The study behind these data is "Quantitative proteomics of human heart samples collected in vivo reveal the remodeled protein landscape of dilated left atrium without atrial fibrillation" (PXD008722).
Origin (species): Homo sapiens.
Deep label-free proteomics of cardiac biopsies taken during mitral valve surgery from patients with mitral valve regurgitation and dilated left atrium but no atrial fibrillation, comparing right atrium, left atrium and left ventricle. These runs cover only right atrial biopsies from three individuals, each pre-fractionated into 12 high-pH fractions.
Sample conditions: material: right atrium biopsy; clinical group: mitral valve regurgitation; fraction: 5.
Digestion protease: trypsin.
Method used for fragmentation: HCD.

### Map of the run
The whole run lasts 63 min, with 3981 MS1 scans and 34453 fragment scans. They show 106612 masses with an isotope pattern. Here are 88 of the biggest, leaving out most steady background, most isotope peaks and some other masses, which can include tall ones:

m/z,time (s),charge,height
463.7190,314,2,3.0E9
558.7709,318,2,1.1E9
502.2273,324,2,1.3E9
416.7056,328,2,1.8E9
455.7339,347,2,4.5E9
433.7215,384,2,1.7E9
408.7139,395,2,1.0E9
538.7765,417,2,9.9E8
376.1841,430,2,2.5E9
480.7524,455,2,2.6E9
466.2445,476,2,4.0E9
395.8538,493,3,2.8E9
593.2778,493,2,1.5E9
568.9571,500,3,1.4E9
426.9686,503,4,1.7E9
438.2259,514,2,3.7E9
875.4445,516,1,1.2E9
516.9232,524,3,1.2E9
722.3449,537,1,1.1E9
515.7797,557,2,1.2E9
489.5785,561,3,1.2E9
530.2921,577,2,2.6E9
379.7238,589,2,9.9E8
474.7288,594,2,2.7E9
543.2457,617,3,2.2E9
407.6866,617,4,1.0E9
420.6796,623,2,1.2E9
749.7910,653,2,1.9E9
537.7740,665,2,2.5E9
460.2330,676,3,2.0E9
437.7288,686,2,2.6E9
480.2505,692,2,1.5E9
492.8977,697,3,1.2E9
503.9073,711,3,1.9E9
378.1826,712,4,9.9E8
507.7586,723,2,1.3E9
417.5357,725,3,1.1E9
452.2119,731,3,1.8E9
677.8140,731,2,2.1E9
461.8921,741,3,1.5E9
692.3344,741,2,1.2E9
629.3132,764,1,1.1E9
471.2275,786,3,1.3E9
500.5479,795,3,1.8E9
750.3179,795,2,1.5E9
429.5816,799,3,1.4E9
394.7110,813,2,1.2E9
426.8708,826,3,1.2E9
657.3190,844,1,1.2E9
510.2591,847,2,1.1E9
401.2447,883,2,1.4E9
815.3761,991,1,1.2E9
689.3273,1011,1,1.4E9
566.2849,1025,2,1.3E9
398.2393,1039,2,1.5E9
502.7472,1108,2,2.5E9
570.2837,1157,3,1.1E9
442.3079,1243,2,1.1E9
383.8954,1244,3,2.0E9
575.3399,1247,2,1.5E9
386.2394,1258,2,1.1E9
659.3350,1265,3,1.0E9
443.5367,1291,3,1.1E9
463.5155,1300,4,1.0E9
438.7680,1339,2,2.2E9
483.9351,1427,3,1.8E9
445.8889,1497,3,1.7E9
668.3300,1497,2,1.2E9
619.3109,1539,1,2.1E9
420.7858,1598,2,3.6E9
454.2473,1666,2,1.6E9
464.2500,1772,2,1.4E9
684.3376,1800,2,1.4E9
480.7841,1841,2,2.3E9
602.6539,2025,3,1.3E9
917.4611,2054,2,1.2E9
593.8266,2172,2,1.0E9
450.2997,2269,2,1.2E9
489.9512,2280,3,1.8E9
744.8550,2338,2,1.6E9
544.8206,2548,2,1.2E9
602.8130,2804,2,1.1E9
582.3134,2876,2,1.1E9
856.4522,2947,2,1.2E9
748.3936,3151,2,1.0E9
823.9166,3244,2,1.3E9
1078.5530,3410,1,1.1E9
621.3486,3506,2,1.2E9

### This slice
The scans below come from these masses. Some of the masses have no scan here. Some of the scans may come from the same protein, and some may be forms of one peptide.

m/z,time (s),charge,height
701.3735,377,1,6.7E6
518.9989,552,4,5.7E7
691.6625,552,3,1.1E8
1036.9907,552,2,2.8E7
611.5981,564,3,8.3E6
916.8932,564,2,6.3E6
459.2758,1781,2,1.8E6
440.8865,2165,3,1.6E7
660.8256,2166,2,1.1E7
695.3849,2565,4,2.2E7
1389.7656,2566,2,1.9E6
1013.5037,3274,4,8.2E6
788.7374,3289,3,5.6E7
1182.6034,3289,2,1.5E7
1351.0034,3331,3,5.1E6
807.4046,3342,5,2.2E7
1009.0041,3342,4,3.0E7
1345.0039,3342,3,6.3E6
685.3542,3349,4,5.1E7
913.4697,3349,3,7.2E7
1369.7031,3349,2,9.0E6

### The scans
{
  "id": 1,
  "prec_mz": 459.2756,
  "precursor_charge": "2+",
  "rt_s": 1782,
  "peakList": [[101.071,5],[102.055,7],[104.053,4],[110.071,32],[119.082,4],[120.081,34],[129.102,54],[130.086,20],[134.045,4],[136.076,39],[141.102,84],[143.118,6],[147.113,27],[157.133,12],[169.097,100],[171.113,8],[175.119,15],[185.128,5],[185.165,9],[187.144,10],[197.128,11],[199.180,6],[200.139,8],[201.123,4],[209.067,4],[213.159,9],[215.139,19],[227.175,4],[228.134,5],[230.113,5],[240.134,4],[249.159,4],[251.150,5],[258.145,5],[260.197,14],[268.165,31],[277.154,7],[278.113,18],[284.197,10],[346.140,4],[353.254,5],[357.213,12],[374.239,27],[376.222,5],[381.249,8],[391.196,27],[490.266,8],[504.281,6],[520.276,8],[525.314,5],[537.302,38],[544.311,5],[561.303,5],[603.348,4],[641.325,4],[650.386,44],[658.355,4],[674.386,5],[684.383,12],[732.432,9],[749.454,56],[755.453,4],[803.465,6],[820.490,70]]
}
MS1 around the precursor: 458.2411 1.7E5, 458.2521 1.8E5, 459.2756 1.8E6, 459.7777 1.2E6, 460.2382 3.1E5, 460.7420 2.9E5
Matched peaks:
- y1-H2O, 129.102
- y1-NH3, 130.086
- imm(Y), 136.076
- a2, 141.102
- int. AV-CO, 143.118
- y1, 147.113
- b2, 169.097
- int. AV, 171.113
- int. VL-CO, 185.165
- int. NL-CO, 200.139
- int. VL, 213.159
- int. NL, 228.134
- int. LY-CO, 249.159
- y2, 260.197
- b3, 268.165
- int. LY, 277.154
- int. YN, 278.113
- int. AVL, 284.197
- a4, 353.254
- y3-NH3, 357.213
- y3, 374.239
- int. VLY, 376.222
- b4, 381.249
- int. LYN, 391.196
- int. VLYN, 490.266
- int. LYNL, 504.281
- y4-NH3, 520.276
- y4, 537.302
- b5, 544.311
- b6-NH3, 641.325
- y5, 650.386
- b6, 658.355
- y6-NH3, 732.432
- y6, 749.454
- y7-NH3, 803.465
- y7, 820.490
Possible sequences:
  PAVLYNLK	0.99
Protein: Myosin-7 (MYH7, P12883) (or a close relative)

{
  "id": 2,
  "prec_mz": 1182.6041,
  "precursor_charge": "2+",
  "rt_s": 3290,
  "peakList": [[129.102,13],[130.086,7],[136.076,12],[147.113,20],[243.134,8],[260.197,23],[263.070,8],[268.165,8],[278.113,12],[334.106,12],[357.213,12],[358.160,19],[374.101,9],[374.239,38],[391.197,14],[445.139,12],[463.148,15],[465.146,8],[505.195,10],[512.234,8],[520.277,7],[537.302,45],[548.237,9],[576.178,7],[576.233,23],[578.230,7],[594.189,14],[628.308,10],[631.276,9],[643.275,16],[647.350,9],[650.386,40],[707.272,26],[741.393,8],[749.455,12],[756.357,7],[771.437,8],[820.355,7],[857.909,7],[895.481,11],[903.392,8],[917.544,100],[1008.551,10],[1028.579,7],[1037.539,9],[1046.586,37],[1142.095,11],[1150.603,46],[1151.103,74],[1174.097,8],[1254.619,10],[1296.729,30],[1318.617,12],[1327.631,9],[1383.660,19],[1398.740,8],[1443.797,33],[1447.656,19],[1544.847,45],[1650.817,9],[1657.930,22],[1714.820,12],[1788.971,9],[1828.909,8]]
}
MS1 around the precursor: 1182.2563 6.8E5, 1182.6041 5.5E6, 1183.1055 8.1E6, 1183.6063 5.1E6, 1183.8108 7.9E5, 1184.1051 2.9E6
Compared with scan 1, this peptide measures about 1446.66 Da heavier. Shared peaks include that scan's y1, y2, y3, y4, y5 and y6. Shifted by that mass: scan 1's b3 to 1714.820 (b15 here).
Matched peaks:
- y1-H2O, 129.102
- y1-NH3, 130.086
- imm(Y), 136.076
- y1, 147.113
- b2, 243.134
- y2, 260.197
- int. DM[+15.9949], 263.070
- int. PAV, 268.165
- int. YN, 278.113
- int. DM[+15.9949]A, 334.106
- y3-NH3, 357.213
- b3, 358.160
- y3, 374.239
- int. LYN, 391.197
- int. EDM[+15.9949]A, 463.148
- int. DM[+15.9949]AM, 465.146
- b4, 505.195
- b5-CH4SO, 512.234
- y4-NH3, 520.277
- y4, 537.302
- a5, 548.237
- b5, 576.233
- b6-CH4SO, 643.275
- y5, 650.386
- b6, 707.272
- y6, 749.455
- b7-CH4SO, 756.357
- b7, 820.355
- b15(2+), 857.909
- b8-H2O, 903.392
- y8, 917.544
- y9-H2O, 1028.579
- y9, 1046.586
- prec-CH4SO(2+), 1150.603
- prec-CH4SO(2+)+i, 1151.103
- prec-NH3(2+), 1174.097
- b11-CH4SO, 1254.619
- y11, 1296.729
- b11, 1318.617
- b12-CH4SO, 1383.660
- y12, 1443.797
- b12, 1447.656
- y13, 1544.847
- b15-CH4SO, 1650.817
- y14, 1657.930
- b15, 1714.820
- y15, 1788.971
Possible sequences:
  IEDM[+15.9949]AMLTFLHEPAVLYNLK	0.99
Protein: Myosin-7 (MYH7, P12883)

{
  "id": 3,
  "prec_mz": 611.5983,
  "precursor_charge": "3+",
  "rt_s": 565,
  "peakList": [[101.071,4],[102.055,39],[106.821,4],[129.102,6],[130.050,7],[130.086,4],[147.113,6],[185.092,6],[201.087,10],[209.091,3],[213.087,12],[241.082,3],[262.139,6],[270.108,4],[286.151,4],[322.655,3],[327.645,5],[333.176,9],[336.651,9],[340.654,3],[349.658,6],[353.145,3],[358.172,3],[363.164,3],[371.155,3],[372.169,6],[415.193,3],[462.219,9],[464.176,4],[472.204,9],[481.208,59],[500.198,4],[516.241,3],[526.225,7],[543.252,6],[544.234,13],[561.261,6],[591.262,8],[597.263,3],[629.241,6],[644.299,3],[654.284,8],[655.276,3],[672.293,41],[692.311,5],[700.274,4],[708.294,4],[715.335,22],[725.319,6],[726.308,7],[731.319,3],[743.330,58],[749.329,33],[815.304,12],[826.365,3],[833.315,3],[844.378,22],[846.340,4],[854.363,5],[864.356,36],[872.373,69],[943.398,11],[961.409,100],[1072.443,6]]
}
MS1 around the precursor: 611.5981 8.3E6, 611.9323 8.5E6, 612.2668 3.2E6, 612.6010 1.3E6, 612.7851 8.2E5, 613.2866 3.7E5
Matched peaks:
- imm(Q), 101.071
- a1, 102.055
- y1-H2O, 129.102
- y1-NH3, 130.086
- y1, 147.113
- int. PD-CO, 185.092
- int. AE, 201.087
- int. PD, 213.087
- y2, 262.139
- int. PDG, 270.108
- b2, 286.151
- b5-H2O(2+), 327.645
- y3, 333.176
- b5(2+), 336.651
- b6-H2O(2+), 363.164
- int. PDGT, 371.155
- b6(2+), 372.169
- b3, 415.193
- y4, 462.219
- y9-H2O(2+), 472.204
- y9(2+), 481.208
- int. PDGTE, 500.198
- a4, 516.241
- b4-H2O, 526.225
- int. REEQ, 543.252
- b4, 544.234
- y5, 591.262
- int. PDGTEE, 629.241
- a5, 644.299
- b5-H2O, 654.284
- b5, 672.293
- y6, 692.311
- a6, 715.335
- b6-H2O, 725.319
- b6-NH3, 726.308
- y7-H2O, 731.319
- b6, 743.330
- y7, 749.329
- a7, 844.378
- y8-H2O, 846.340
- b7-H2O, 854.363
- y8, 864.356
- b7, 872.373
- y9-H2O, 943.398
- y9, 961.409
- y10-H2O, 1072.443
Possible sequences:
  Q[+0.9840]REEQAEPDGTEEADK	0.99
Protein: Myosin-7 (MYH7, P12883)

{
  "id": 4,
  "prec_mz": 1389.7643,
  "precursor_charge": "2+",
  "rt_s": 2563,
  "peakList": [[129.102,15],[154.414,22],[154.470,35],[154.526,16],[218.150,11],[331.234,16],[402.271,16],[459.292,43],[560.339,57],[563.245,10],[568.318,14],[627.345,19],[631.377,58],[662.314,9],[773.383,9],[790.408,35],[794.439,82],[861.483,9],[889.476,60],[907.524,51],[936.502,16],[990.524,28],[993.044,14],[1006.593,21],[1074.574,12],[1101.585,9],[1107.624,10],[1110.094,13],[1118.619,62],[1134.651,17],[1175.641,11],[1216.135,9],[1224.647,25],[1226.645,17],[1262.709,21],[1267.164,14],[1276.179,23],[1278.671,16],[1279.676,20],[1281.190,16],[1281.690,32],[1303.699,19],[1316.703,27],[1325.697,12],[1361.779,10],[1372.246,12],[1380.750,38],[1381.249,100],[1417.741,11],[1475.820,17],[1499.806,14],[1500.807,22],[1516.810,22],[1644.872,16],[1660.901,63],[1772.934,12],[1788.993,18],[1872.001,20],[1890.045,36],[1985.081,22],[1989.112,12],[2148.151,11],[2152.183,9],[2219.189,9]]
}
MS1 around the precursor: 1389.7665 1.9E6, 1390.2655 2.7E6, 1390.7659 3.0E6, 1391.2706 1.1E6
Matched peaks:
- y1-H2O, 129.102
- y2, 218.150
- y3, 331.234
- y4, 402.271
- y5, 459.292
- y6, 560.339
- b6, 627.345
- y7, 631.377
- b7-NH3, 773.383
- b7, 790.408
- y8, 794.439
- a8, 861.483
- b8, 889.476
- y9, 907.524
- b17(2+), 936.502
- b9, 990.524
- b18(2+), 993.044
- y10, 1006.593
- b19(2+), 1074.574
- b10-NH3, 1101.585
- b20(2+), 1110.094
- b10, 1118.619
- y11, 1134.651
- b11, 1175.641
- b23-NH3(2+), 1216.135
- b23(2+), 1224.647
- y23(2+), 1226.645
- y12, 1262.709
- y24-H2O(2+), 1267.164
- y24(2+), 1276.179
- b24(2+), 1281.190
- b24(2+)+i, 1281.690
- b12, 1303.699
- b25(2+), 1316.703
- y13, 1361.779
- prec-H2O(2+), 1380.750
- prec-NH3(2+), 1381.249
- b13, 1417.741
- y14, 1475.820
- b14, 1516.810
- b15, 1644.872
- y16, 1660.901
- b16, 1772.934
- y17, 1788.993
- b17, 1872.001
- y18, 1890.045
- b18, 1985.081
- y19, 1989.112
- b19, 2148.151
- y20, 2152.183
- b20, 2219.189
Possible sequences:
  VKVGNEYVTKGQNVQQVIYATGALAK	0.95
Protein: Myosin-7 (MYH7, P12883)

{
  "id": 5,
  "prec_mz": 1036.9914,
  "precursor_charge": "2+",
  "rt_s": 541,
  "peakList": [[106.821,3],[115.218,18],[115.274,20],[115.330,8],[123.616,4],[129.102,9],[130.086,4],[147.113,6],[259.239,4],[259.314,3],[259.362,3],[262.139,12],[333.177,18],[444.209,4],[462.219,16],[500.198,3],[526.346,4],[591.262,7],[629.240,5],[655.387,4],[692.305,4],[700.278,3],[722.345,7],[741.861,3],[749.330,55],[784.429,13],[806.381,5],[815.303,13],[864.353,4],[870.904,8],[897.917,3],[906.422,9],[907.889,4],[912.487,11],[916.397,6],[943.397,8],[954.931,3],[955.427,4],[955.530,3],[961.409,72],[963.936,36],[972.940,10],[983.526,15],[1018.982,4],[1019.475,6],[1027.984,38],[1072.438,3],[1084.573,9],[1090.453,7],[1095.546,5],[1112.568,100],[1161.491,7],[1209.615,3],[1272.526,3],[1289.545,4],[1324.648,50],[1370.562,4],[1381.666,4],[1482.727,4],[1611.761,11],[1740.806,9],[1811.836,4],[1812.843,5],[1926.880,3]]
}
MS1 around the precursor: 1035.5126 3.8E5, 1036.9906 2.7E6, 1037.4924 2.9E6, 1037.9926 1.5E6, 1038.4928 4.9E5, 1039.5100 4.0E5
Against scan 3, the neutral mass is about 240.20 Da heavier. Shared peaks include scan 3's y2, y3, y4, y5, y6, y7, y8 and y9. Moved by the same mass: scan 3's b2 to 526.346 (b4 here), b3 to 655.387 (b5 here), b4 to 784.429 (b6 here), b5 to 912.487 (b7 here), b6 to 983.526 (b8 here).
Matched peaks:
- y1-H2O, 129.102
- y1-NH3, 130.086
- y1, 147.113
- y2, 262.139
- y3, 333.177
- y4-H2O, 444.209
- y4, 462.219
- int. PDGTE, 500.198
- b4, 526.346
- y5, 591.262
- int. PDGTEE, 629.240
- b5, 655.387
- y6, 692.305
- b13(2+), 741.861
- y7, 749.330
- b6, 784.429
- b14(2+), 806.381
- y8, 864.353
- b15(2+), 870.904
- b16-NH3(2+), 897.917
- b16(2+), 906.422
- y16-NH3(2+), 907.889
- b7, 912.487
- y16(2+), 916.397
- y9-H2O, 943.397
- b17-H2O(2+), 954.931
- b17-NH3(2+), 955.427
- a8, 955.530
- y9, 961.409
- b17(2+), 963.936
- b8, 983.526
- prec-H2O(2+), 1027.984
- y10-H2O, 1072.438
- a9, 1084.573
- y10, 1090.453
- b9-NH3, 1095.546
- b9, 1112.568
- y11, 1161.491
- b10, 1209.615
- y12-NH3, 1272.526
- y12, 1289.545
- b11, 1324.648
- b12, 1381.666
- b13, 1482.727
- b14, 1611.761
- b15, 1740.806
- b16, 1811.836
- b16+i, 1812.843
- b17, 1926.880
Possible sequences:
  LKQREEQAEPDGTEEADK	0.99
Protein: Myosin-7 (MYH7, P12883)

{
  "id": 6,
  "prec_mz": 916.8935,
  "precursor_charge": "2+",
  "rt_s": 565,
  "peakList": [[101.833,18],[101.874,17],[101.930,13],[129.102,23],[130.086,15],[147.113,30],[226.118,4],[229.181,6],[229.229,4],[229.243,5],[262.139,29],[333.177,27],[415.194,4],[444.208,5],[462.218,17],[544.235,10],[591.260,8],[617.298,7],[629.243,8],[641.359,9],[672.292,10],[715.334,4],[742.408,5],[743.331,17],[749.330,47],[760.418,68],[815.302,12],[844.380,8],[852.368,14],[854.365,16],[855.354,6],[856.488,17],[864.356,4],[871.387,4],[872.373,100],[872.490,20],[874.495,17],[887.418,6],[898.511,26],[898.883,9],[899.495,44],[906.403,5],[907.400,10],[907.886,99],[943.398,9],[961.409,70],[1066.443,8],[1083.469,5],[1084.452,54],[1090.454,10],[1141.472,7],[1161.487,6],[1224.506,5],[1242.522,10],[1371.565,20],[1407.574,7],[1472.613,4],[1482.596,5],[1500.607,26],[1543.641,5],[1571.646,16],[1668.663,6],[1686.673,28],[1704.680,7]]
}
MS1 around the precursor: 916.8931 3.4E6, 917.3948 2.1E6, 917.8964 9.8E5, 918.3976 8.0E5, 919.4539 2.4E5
The same neutral mass as scan 3, at another charge and at about the same time. Shared peaks include that scan's y1, y2, y3, y4, y5, y7, y8 and y9.
Matched peaks:
- y1-H2O, 129.102
- y1-NH3, 130.086
- y1, 147.113
- y2, 262.139
- y3, 333.177
- b3, 415.194
- y4-H2O, 444.208
- y4, 462.218
- b4, 544.235
- y5, 591.260
- int. PDGTEE, 629.243
- b5, 672.292
- a6, 715.334
- b6, 743.331
- y7, 749.330
- a7, 844.380
- y15(2+), 852.368
- b7-H2O, 854.365
- b7-NH3, 855.354
- y8, 864.356
- b7, 872.373
- prec-H2O(2+), 907.886
- y9-H2O, 943.398
- y9, 961.409
- b9-H2O, 1066.443
- b9, 1084.452
- y10, 1090.454
- b10, 1141.472
- y11, 1161.487
- b11-H2O, 1224.506
- b11, 1242.522
- b12, 1371.565
- a13, 1472.613
- b13-H2O, 1482.596
- b13, 1500.607
- a14, 1543.641
- b14, 1571.646
- b15-H2O, 1668.663
- b15, 1686.673
Possible sequences:
  Q[+0.9840]REEQAEPDGTEEADK	0.98
Protein: Myosin-7 (MYH7, P12883)

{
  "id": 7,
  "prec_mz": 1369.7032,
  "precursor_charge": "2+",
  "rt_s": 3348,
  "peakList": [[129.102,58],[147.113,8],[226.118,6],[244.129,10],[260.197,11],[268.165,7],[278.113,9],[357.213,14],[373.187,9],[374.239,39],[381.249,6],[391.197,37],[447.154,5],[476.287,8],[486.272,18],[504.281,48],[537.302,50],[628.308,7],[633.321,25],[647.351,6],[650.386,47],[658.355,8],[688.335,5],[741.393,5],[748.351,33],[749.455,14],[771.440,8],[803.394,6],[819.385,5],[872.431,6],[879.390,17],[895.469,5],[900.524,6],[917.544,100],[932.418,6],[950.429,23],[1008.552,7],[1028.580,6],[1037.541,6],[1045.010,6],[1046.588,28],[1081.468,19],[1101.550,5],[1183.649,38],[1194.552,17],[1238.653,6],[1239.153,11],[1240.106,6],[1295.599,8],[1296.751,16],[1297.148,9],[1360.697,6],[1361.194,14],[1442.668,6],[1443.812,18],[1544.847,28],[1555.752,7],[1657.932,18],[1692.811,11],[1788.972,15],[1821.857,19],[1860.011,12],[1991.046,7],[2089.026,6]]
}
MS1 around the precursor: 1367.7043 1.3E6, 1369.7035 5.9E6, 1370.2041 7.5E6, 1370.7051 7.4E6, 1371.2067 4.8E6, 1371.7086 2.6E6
Relative to scan 1, this peptide measures about 1820.86 Da heavier. Shared peaks include scan 1's y1, y2, y3, y4, y5 and y6. Moved by the same mass: that scan's b3 to 2089.026 (b18 here).
Matched peaks:
- y1-H2O, 129.102
- y1, 147.113
- int. DK, 244.129
- y2, 260.197
- int. PAV, 268.165
- int. YN, 278.113
- y3-NH3, 357.213
- b3-H2O, 373.187
- y3, 374.239
- int. PAVL, 381.249
- b3, 391.197
- int. EDMA, 447.154
- a4, 476.287
- b4-H2O, 486.272
- b4, 504.281
- y4, 537.302
- b5, 633.321
- y5, 650.386
- int. PAVLYN, 658.355
- b6, 748.351
- y6, 749.455
- b7, 879.390
- y8-NH3, 900.524
- y8, 917.544
- b8-H2O, 932.418
- b8, 950.429
- y9-H2O, 1028.580
- b18(2+), 1045.010
- y9, 1046.588
- b9, 1081.468
- b19(2+), 1101.550
- y10, 1183.649
- b10, 1194.552
- y21(2+), 1238.653
- y21(2+)+i, 1239.153
- b21(2+), 1240.106
- b11, 1295.599
- prec-H2O(2+), 1360.697
- prec-NH3(2+), 1361.194
- b12, 1442.668
- y13, 1544.847
- b13, 1555.752
- y14, 1657.932
- b14, 1692.811
- y15, 1788.972
- b15, 1821.857
- y16, 1860.011
- y17, 1991.046
- b18, 2089.026
Possible sequences:
  FDKIEDMAMLTFLHEPAVLYNLK	0.99
Protein: Myosin-7 (MYH7, P12883)

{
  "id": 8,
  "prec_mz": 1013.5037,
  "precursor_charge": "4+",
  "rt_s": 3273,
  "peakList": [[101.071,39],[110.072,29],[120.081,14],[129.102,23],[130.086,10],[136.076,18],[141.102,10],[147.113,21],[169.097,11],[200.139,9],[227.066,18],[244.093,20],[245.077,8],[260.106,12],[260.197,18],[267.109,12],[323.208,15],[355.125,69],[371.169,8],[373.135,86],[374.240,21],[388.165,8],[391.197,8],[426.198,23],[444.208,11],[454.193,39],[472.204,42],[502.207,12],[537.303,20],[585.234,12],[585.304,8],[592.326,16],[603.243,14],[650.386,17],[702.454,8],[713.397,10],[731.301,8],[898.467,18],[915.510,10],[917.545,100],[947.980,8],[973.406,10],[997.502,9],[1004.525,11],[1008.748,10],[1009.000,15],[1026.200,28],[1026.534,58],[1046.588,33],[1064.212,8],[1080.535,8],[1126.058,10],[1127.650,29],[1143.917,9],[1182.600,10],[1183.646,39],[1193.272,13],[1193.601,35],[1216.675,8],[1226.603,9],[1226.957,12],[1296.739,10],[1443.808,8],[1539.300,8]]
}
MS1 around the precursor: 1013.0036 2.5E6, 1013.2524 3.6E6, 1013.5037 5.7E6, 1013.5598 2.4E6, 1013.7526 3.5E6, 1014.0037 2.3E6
Matched peaks:
- imm(Q), 101.071
- imm(H), 110.072
- imm(F), 120.081
- y1-H2O, 129.102
- y1-NH3, 130.086
- imm(Y), 136.076
- int. PA-CO, 141.102
- y1, 147.113
- int. PA, 169.097
- b2-H2O, 227.066
- int. DQ, 244.093
- b2, 245.077
- int. MQ, 260.106
- y2, 260.197
- int. HE, 267.109
- int. PPK, 323.208
- b3-H2O, 355.125
- int. QQN, 371.169
- b3, 373.135
- y3, 374.240
- int. MQQ, 388.165
- int. KFD, 391.197
- a4, 444.208
- b4-H2O, 454.193
- b4, 472.204
- int. MQQN, 502.207
- y4, 537.303
- b5-H2O, 585.234
- int. PPKFD, 585.304
- y10(2+), 592.326
- b5, 603.243
- y5, 650.386
- y12-H2O(2+), 713.397
- b6, 731.301
- y8, 917.545
- b8, 973.406
- prec-NH3(4+), 1008.748
- prec-NH3(4+)+i, 1009.000
- y26(3+), 1026.200
- y26(3+)+i, 1026.534
- y9, 1046.588
- y27(3+), 1064.212
- y19(2+), 1126.058
- y20(2+), 1182.600
- y10, 1183.646
- y30(3+), 1193.272
- y30(3+)+i, 1193.601
- y11, 1296.739
- y12, 1443.808
Possible sequences:
  EDQVMQQNPPKFDKIEDMAM[+15.9949]LTFLHEPAVLYNLK at M+2	0.50
  EDQVMQQNPPKFDKIEDM[+15.9949]AMLTFLHEPAVLYNLK at M+2	0.50
Too few site-determining ions to place the modification firmly.
Protein: Myosin-7 (MYH7, P12883)

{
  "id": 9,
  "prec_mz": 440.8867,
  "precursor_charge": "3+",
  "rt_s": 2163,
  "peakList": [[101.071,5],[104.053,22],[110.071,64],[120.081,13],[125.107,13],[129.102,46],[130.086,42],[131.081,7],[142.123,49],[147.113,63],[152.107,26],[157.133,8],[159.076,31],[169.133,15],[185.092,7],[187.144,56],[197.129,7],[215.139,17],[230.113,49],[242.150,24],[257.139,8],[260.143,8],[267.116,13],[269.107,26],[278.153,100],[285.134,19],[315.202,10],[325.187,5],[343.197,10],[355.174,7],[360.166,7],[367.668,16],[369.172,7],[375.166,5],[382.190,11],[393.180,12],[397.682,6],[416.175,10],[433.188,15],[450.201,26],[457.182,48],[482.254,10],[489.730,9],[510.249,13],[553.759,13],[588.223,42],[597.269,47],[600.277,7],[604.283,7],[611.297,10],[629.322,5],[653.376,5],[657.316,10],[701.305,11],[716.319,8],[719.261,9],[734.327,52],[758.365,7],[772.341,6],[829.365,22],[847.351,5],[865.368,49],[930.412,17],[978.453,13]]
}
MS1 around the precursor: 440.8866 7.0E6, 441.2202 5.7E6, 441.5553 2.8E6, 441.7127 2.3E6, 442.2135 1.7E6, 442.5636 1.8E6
Matched peaks:
- imm(M), 104.053
- imm(H), 110.071
- imm(F), 120.081
- y1-H2O, 129.102
- y1-NH3, 130.086
- int. TG-CO, 131.081
- y1, 147.113
- int. TG, 159.076
- a2, 187.144
- b2-H2O, 197.129
- b2, 215.139
- int. TGA, 230.113
- int. GAI, 242.150
- int. HF-CO, 257.139
- y2-H2O, 260.143
- int. MH, 269.107
- y2, 278.153
- int. HF, 285.134
- a4, 315.202
- b4-H2O, 325.187
- b4, 343.197
- y6(2+), 367.668
- y3-H2O, 375.166
- int. IMH, 382.190
- y3, 393.180
- int. MHF, 416.175
- y7(2+), 433.188
- y4, 450.201
- int. HFGN[+0.9840], 457.182
- y8(2+), 489.730
- y10(2+), 553.759
- y5, 597.269
- y11(2+), 604.283
- y6, 734.327
- y7, 865.368
- y8, 978.453
Possible sequences:
  LTGAIMHFGN[+0.9840]MK	0.99
Protein: Myosin-7 (MYH7, P12883) (or a close relative)

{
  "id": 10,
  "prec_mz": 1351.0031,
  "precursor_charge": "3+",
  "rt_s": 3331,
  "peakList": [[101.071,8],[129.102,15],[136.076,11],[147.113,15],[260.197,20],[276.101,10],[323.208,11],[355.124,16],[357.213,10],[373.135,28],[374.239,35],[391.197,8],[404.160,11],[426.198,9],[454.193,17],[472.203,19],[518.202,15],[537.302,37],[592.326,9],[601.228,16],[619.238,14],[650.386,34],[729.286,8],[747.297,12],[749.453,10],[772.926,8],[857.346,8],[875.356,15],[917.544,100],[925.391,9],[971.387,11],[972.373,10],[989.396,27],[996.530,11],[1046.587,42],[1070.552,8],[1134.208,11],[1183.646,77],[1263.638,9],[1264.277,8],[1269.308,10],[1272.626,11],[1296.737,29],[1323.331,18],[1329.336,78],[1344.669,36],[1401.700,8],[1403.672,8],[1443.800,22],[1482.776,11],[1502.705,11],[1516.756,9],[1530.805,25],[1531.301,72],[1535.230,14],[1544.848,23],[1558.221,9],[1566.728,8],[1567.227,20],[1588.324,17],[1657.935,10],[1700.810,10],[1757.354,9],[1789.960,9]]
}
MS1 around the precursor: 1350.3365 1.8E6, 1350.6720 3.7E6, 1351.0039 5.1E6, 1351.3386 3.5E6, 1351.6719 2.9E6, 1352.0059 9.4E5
Matched peaks:
- imm(Q), 101.071
- y1-H2O, 129.102
- imm(Y), 136.076
- y1, 147.113
- y2, 260.197
- int. M[+15.9949]Q, 276.101
- int. PPK, 323.208
- b3-H2O, 355.124
- y3-NH3, 357.213
- b3, 373.135
- y3, 374.239
- int. KFD, 391.197
- int. M[+15.9949]QQ, 404.160
- b4-H2O, 454.193
- b4, 472.203
- int. M[+15.9949]QQN, 518.202
- y4, 537.302
- y10(2+), 592.326
- b5-H2O, 601.228
- b5, 619.238
- y5, 650.386
- b6-H2O, 729.286
- b6, 747.297
- y6, 749.453
- y13(2+), 772.926
- b7-H2O, 857.346
- b7, 875.356
- y8, 917.544
- b8-H2O, 971.387
- b8-NH3, 972.373
- b8, 989.396
- y9, 1046.587
- y10, 1183.646
- y11, 1296.737
- y12, 1443.800
- y26(2+), 1530.805
- y26(2+)+i, 1531.301
- y13, 1544.848
- b26-NH3(2+), 1558.221
- b26(2+), 1566.728
- b26(2+)+i, 1567.227
- y14, 1657.935
Possible sequences:
  EDQVM[+15.9949]QQNPPKFDKIEDMAMLTFLHEPAVLYNLK at M+2	0.99
Protein: Myosin-7 (MYH7, P12883)

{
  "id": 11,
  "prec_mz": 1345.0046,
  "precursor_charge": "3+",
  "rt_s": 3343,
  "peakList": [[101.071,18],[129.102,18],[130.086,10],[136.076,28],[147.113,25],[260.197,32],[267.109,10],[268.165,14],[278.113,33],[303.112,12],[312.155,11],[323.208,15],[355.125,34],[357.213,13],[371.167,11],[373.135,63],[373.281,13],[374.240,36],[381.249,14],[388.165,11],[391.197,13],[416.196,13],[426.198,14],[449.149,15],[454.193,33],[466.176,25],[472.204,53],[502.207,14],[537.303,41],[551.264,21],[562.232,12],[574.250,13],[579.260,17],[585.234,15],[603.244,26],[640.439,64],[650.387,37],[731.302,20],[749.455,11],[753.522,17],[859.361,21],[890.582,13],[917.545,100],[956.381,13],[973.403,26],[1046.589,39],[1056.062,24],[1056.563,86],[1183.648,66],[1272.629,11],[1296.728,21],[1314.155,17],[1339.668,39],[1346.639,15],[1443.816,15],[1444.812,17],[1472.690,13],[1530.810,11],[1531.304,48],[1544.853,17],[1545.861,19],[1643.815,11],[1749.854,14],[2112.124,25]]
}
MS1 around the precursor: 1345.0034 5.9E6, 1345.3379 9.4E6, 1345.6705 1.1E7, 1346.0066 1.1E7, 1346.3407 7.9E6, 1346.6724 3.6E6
Relative to scan 7, the neutral mass is about 1294.60 Da heavier. The peaks in common include that scan's y3, y4, y5, y6, y8, y9, y10 and y13.
Matched peaks:
- imm(Q), 101.071
- y1-H2O, 129.102
- y1-NH3, 130.086
- imm(Y), 136.076
- y1, 147.113
- y2, 260.197
- int. HE, 267.109
- int. PAV, 268.165
- int. YN, 278.113
- int. PPK, 323.208
- b3-H2O, 355.125
- y3-NH3, 357.213
- int. QQN, 371.167
- b3, 373.135
- y3, 374.240
- int. PAVL, 381.249
- int. MQQ, 388.165
- int. KFD, 391.197
- int. DMAM, 449.149
- b4-H2O, 454.193
- b4, 472.204
- int. MQQN, 502.207
- y4, 537.303
- b5-H2O, 585.234
- b5, 603.244
- y5, 650.387
- b6, 731.302
- y6, 749.455
- b7, 859.361
- y8, 917.545
- b8-NH3, 956.381
- b8, 973.403
- y9, 1046.589
- y10, 1183.648
- y11, 1296.728
- y26(2+), 1530.810
- y13, 1544.853
- y13+i, 1545.861
Possible sequences:
  EDQVMQQNPPKFDKIEDMAMLTFLHEPAVLYNLK	0.99
Protein: Myosin-7 (MYH7, P12883)

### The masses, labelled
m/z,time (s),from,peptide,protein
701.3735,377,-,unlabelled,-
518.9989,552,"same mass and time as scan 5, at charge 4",LKQREEQAEPDGTEEADK,MYH7
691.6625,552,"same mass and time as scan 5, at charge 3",LKQREEQAEPDGTEEADK,MYH7
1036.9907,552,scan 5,LKQREEQAEPDGTEEADK,MYH7
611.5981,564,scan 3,Q[+0.9840]REEQAEPDGTEEADK,MYH7
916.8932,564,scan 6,Q[+0.9840]REEQAEPDGTEEADK,MYH7
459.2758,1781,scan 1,PAVLYNLK,MYH7 (or a close relative)
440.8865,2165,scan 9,LTGAIMHFGN[+0.9840]MK,MYH7 (or a close relative)
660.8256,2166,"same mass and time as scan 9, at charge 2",LTGAIMHFGN[+0.9840]MK,MYH7 (or a close relative)
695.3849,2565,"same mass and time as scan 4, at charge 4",VKVGNEYVTKGQNVQQVIYATGALAK,MYH7
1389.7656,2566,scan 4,VKVGNEYVTKGQNVQQVIYATGALAK,MYH7
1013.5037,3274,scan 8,EDQVMQQNPPKFDKIEDMAM[+15.9949]LTFLHEPAVLYNLK at M+2 (site uncertain),MYH7
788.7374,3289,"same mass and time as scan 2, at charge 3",IEDM[+15.9949]AMLTFLHEPAVLYNLK,MYH7
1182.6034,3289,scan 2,IEDM[+15.9949]AMLTFLHEPAVLYNLK,MYH7
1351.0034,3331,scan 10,EDQVM[+15.9949]QQNPPKFDKIEDMAMLTFLHEPAVLYNLK at M+2,MYH7
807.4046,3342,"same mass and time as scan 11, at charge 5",EDQVMQQNPPKFDKIEDMAMLTFLHEPAVLYNLK,MYH7
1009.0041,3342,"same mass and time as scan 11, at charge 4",EDQVMQQNPPKFDKIEDMAMLTFLHEPAVLYNLK,MYH7
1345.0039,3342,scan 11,EDQVMQQNPPKFDKIEDMAMLTFLHEPAVLYNLK,MYH7
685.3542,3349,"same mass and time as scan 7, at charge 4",FDKIEDMAMLTFLHEPAVLYNLK,MYH7
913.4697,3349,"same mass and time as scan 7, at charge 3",FDKIEDMAMLTFLHEPAVLYNLK,MYH7
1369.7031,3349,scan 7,FDKIEDMAMLTFLHEPAVLYNLK,MYH7

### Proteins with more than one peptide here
- Scans 1, 2, 3, 4, 5, 6, 7, 8, 9, 10 and 11: 8 peptides of Myosin-7 (MYH7, P12883). These scans cover residues 73-106, 352-363, 366-383 and 404-429 of its 1935 residues. 2 of the peptides could also come from a close relative.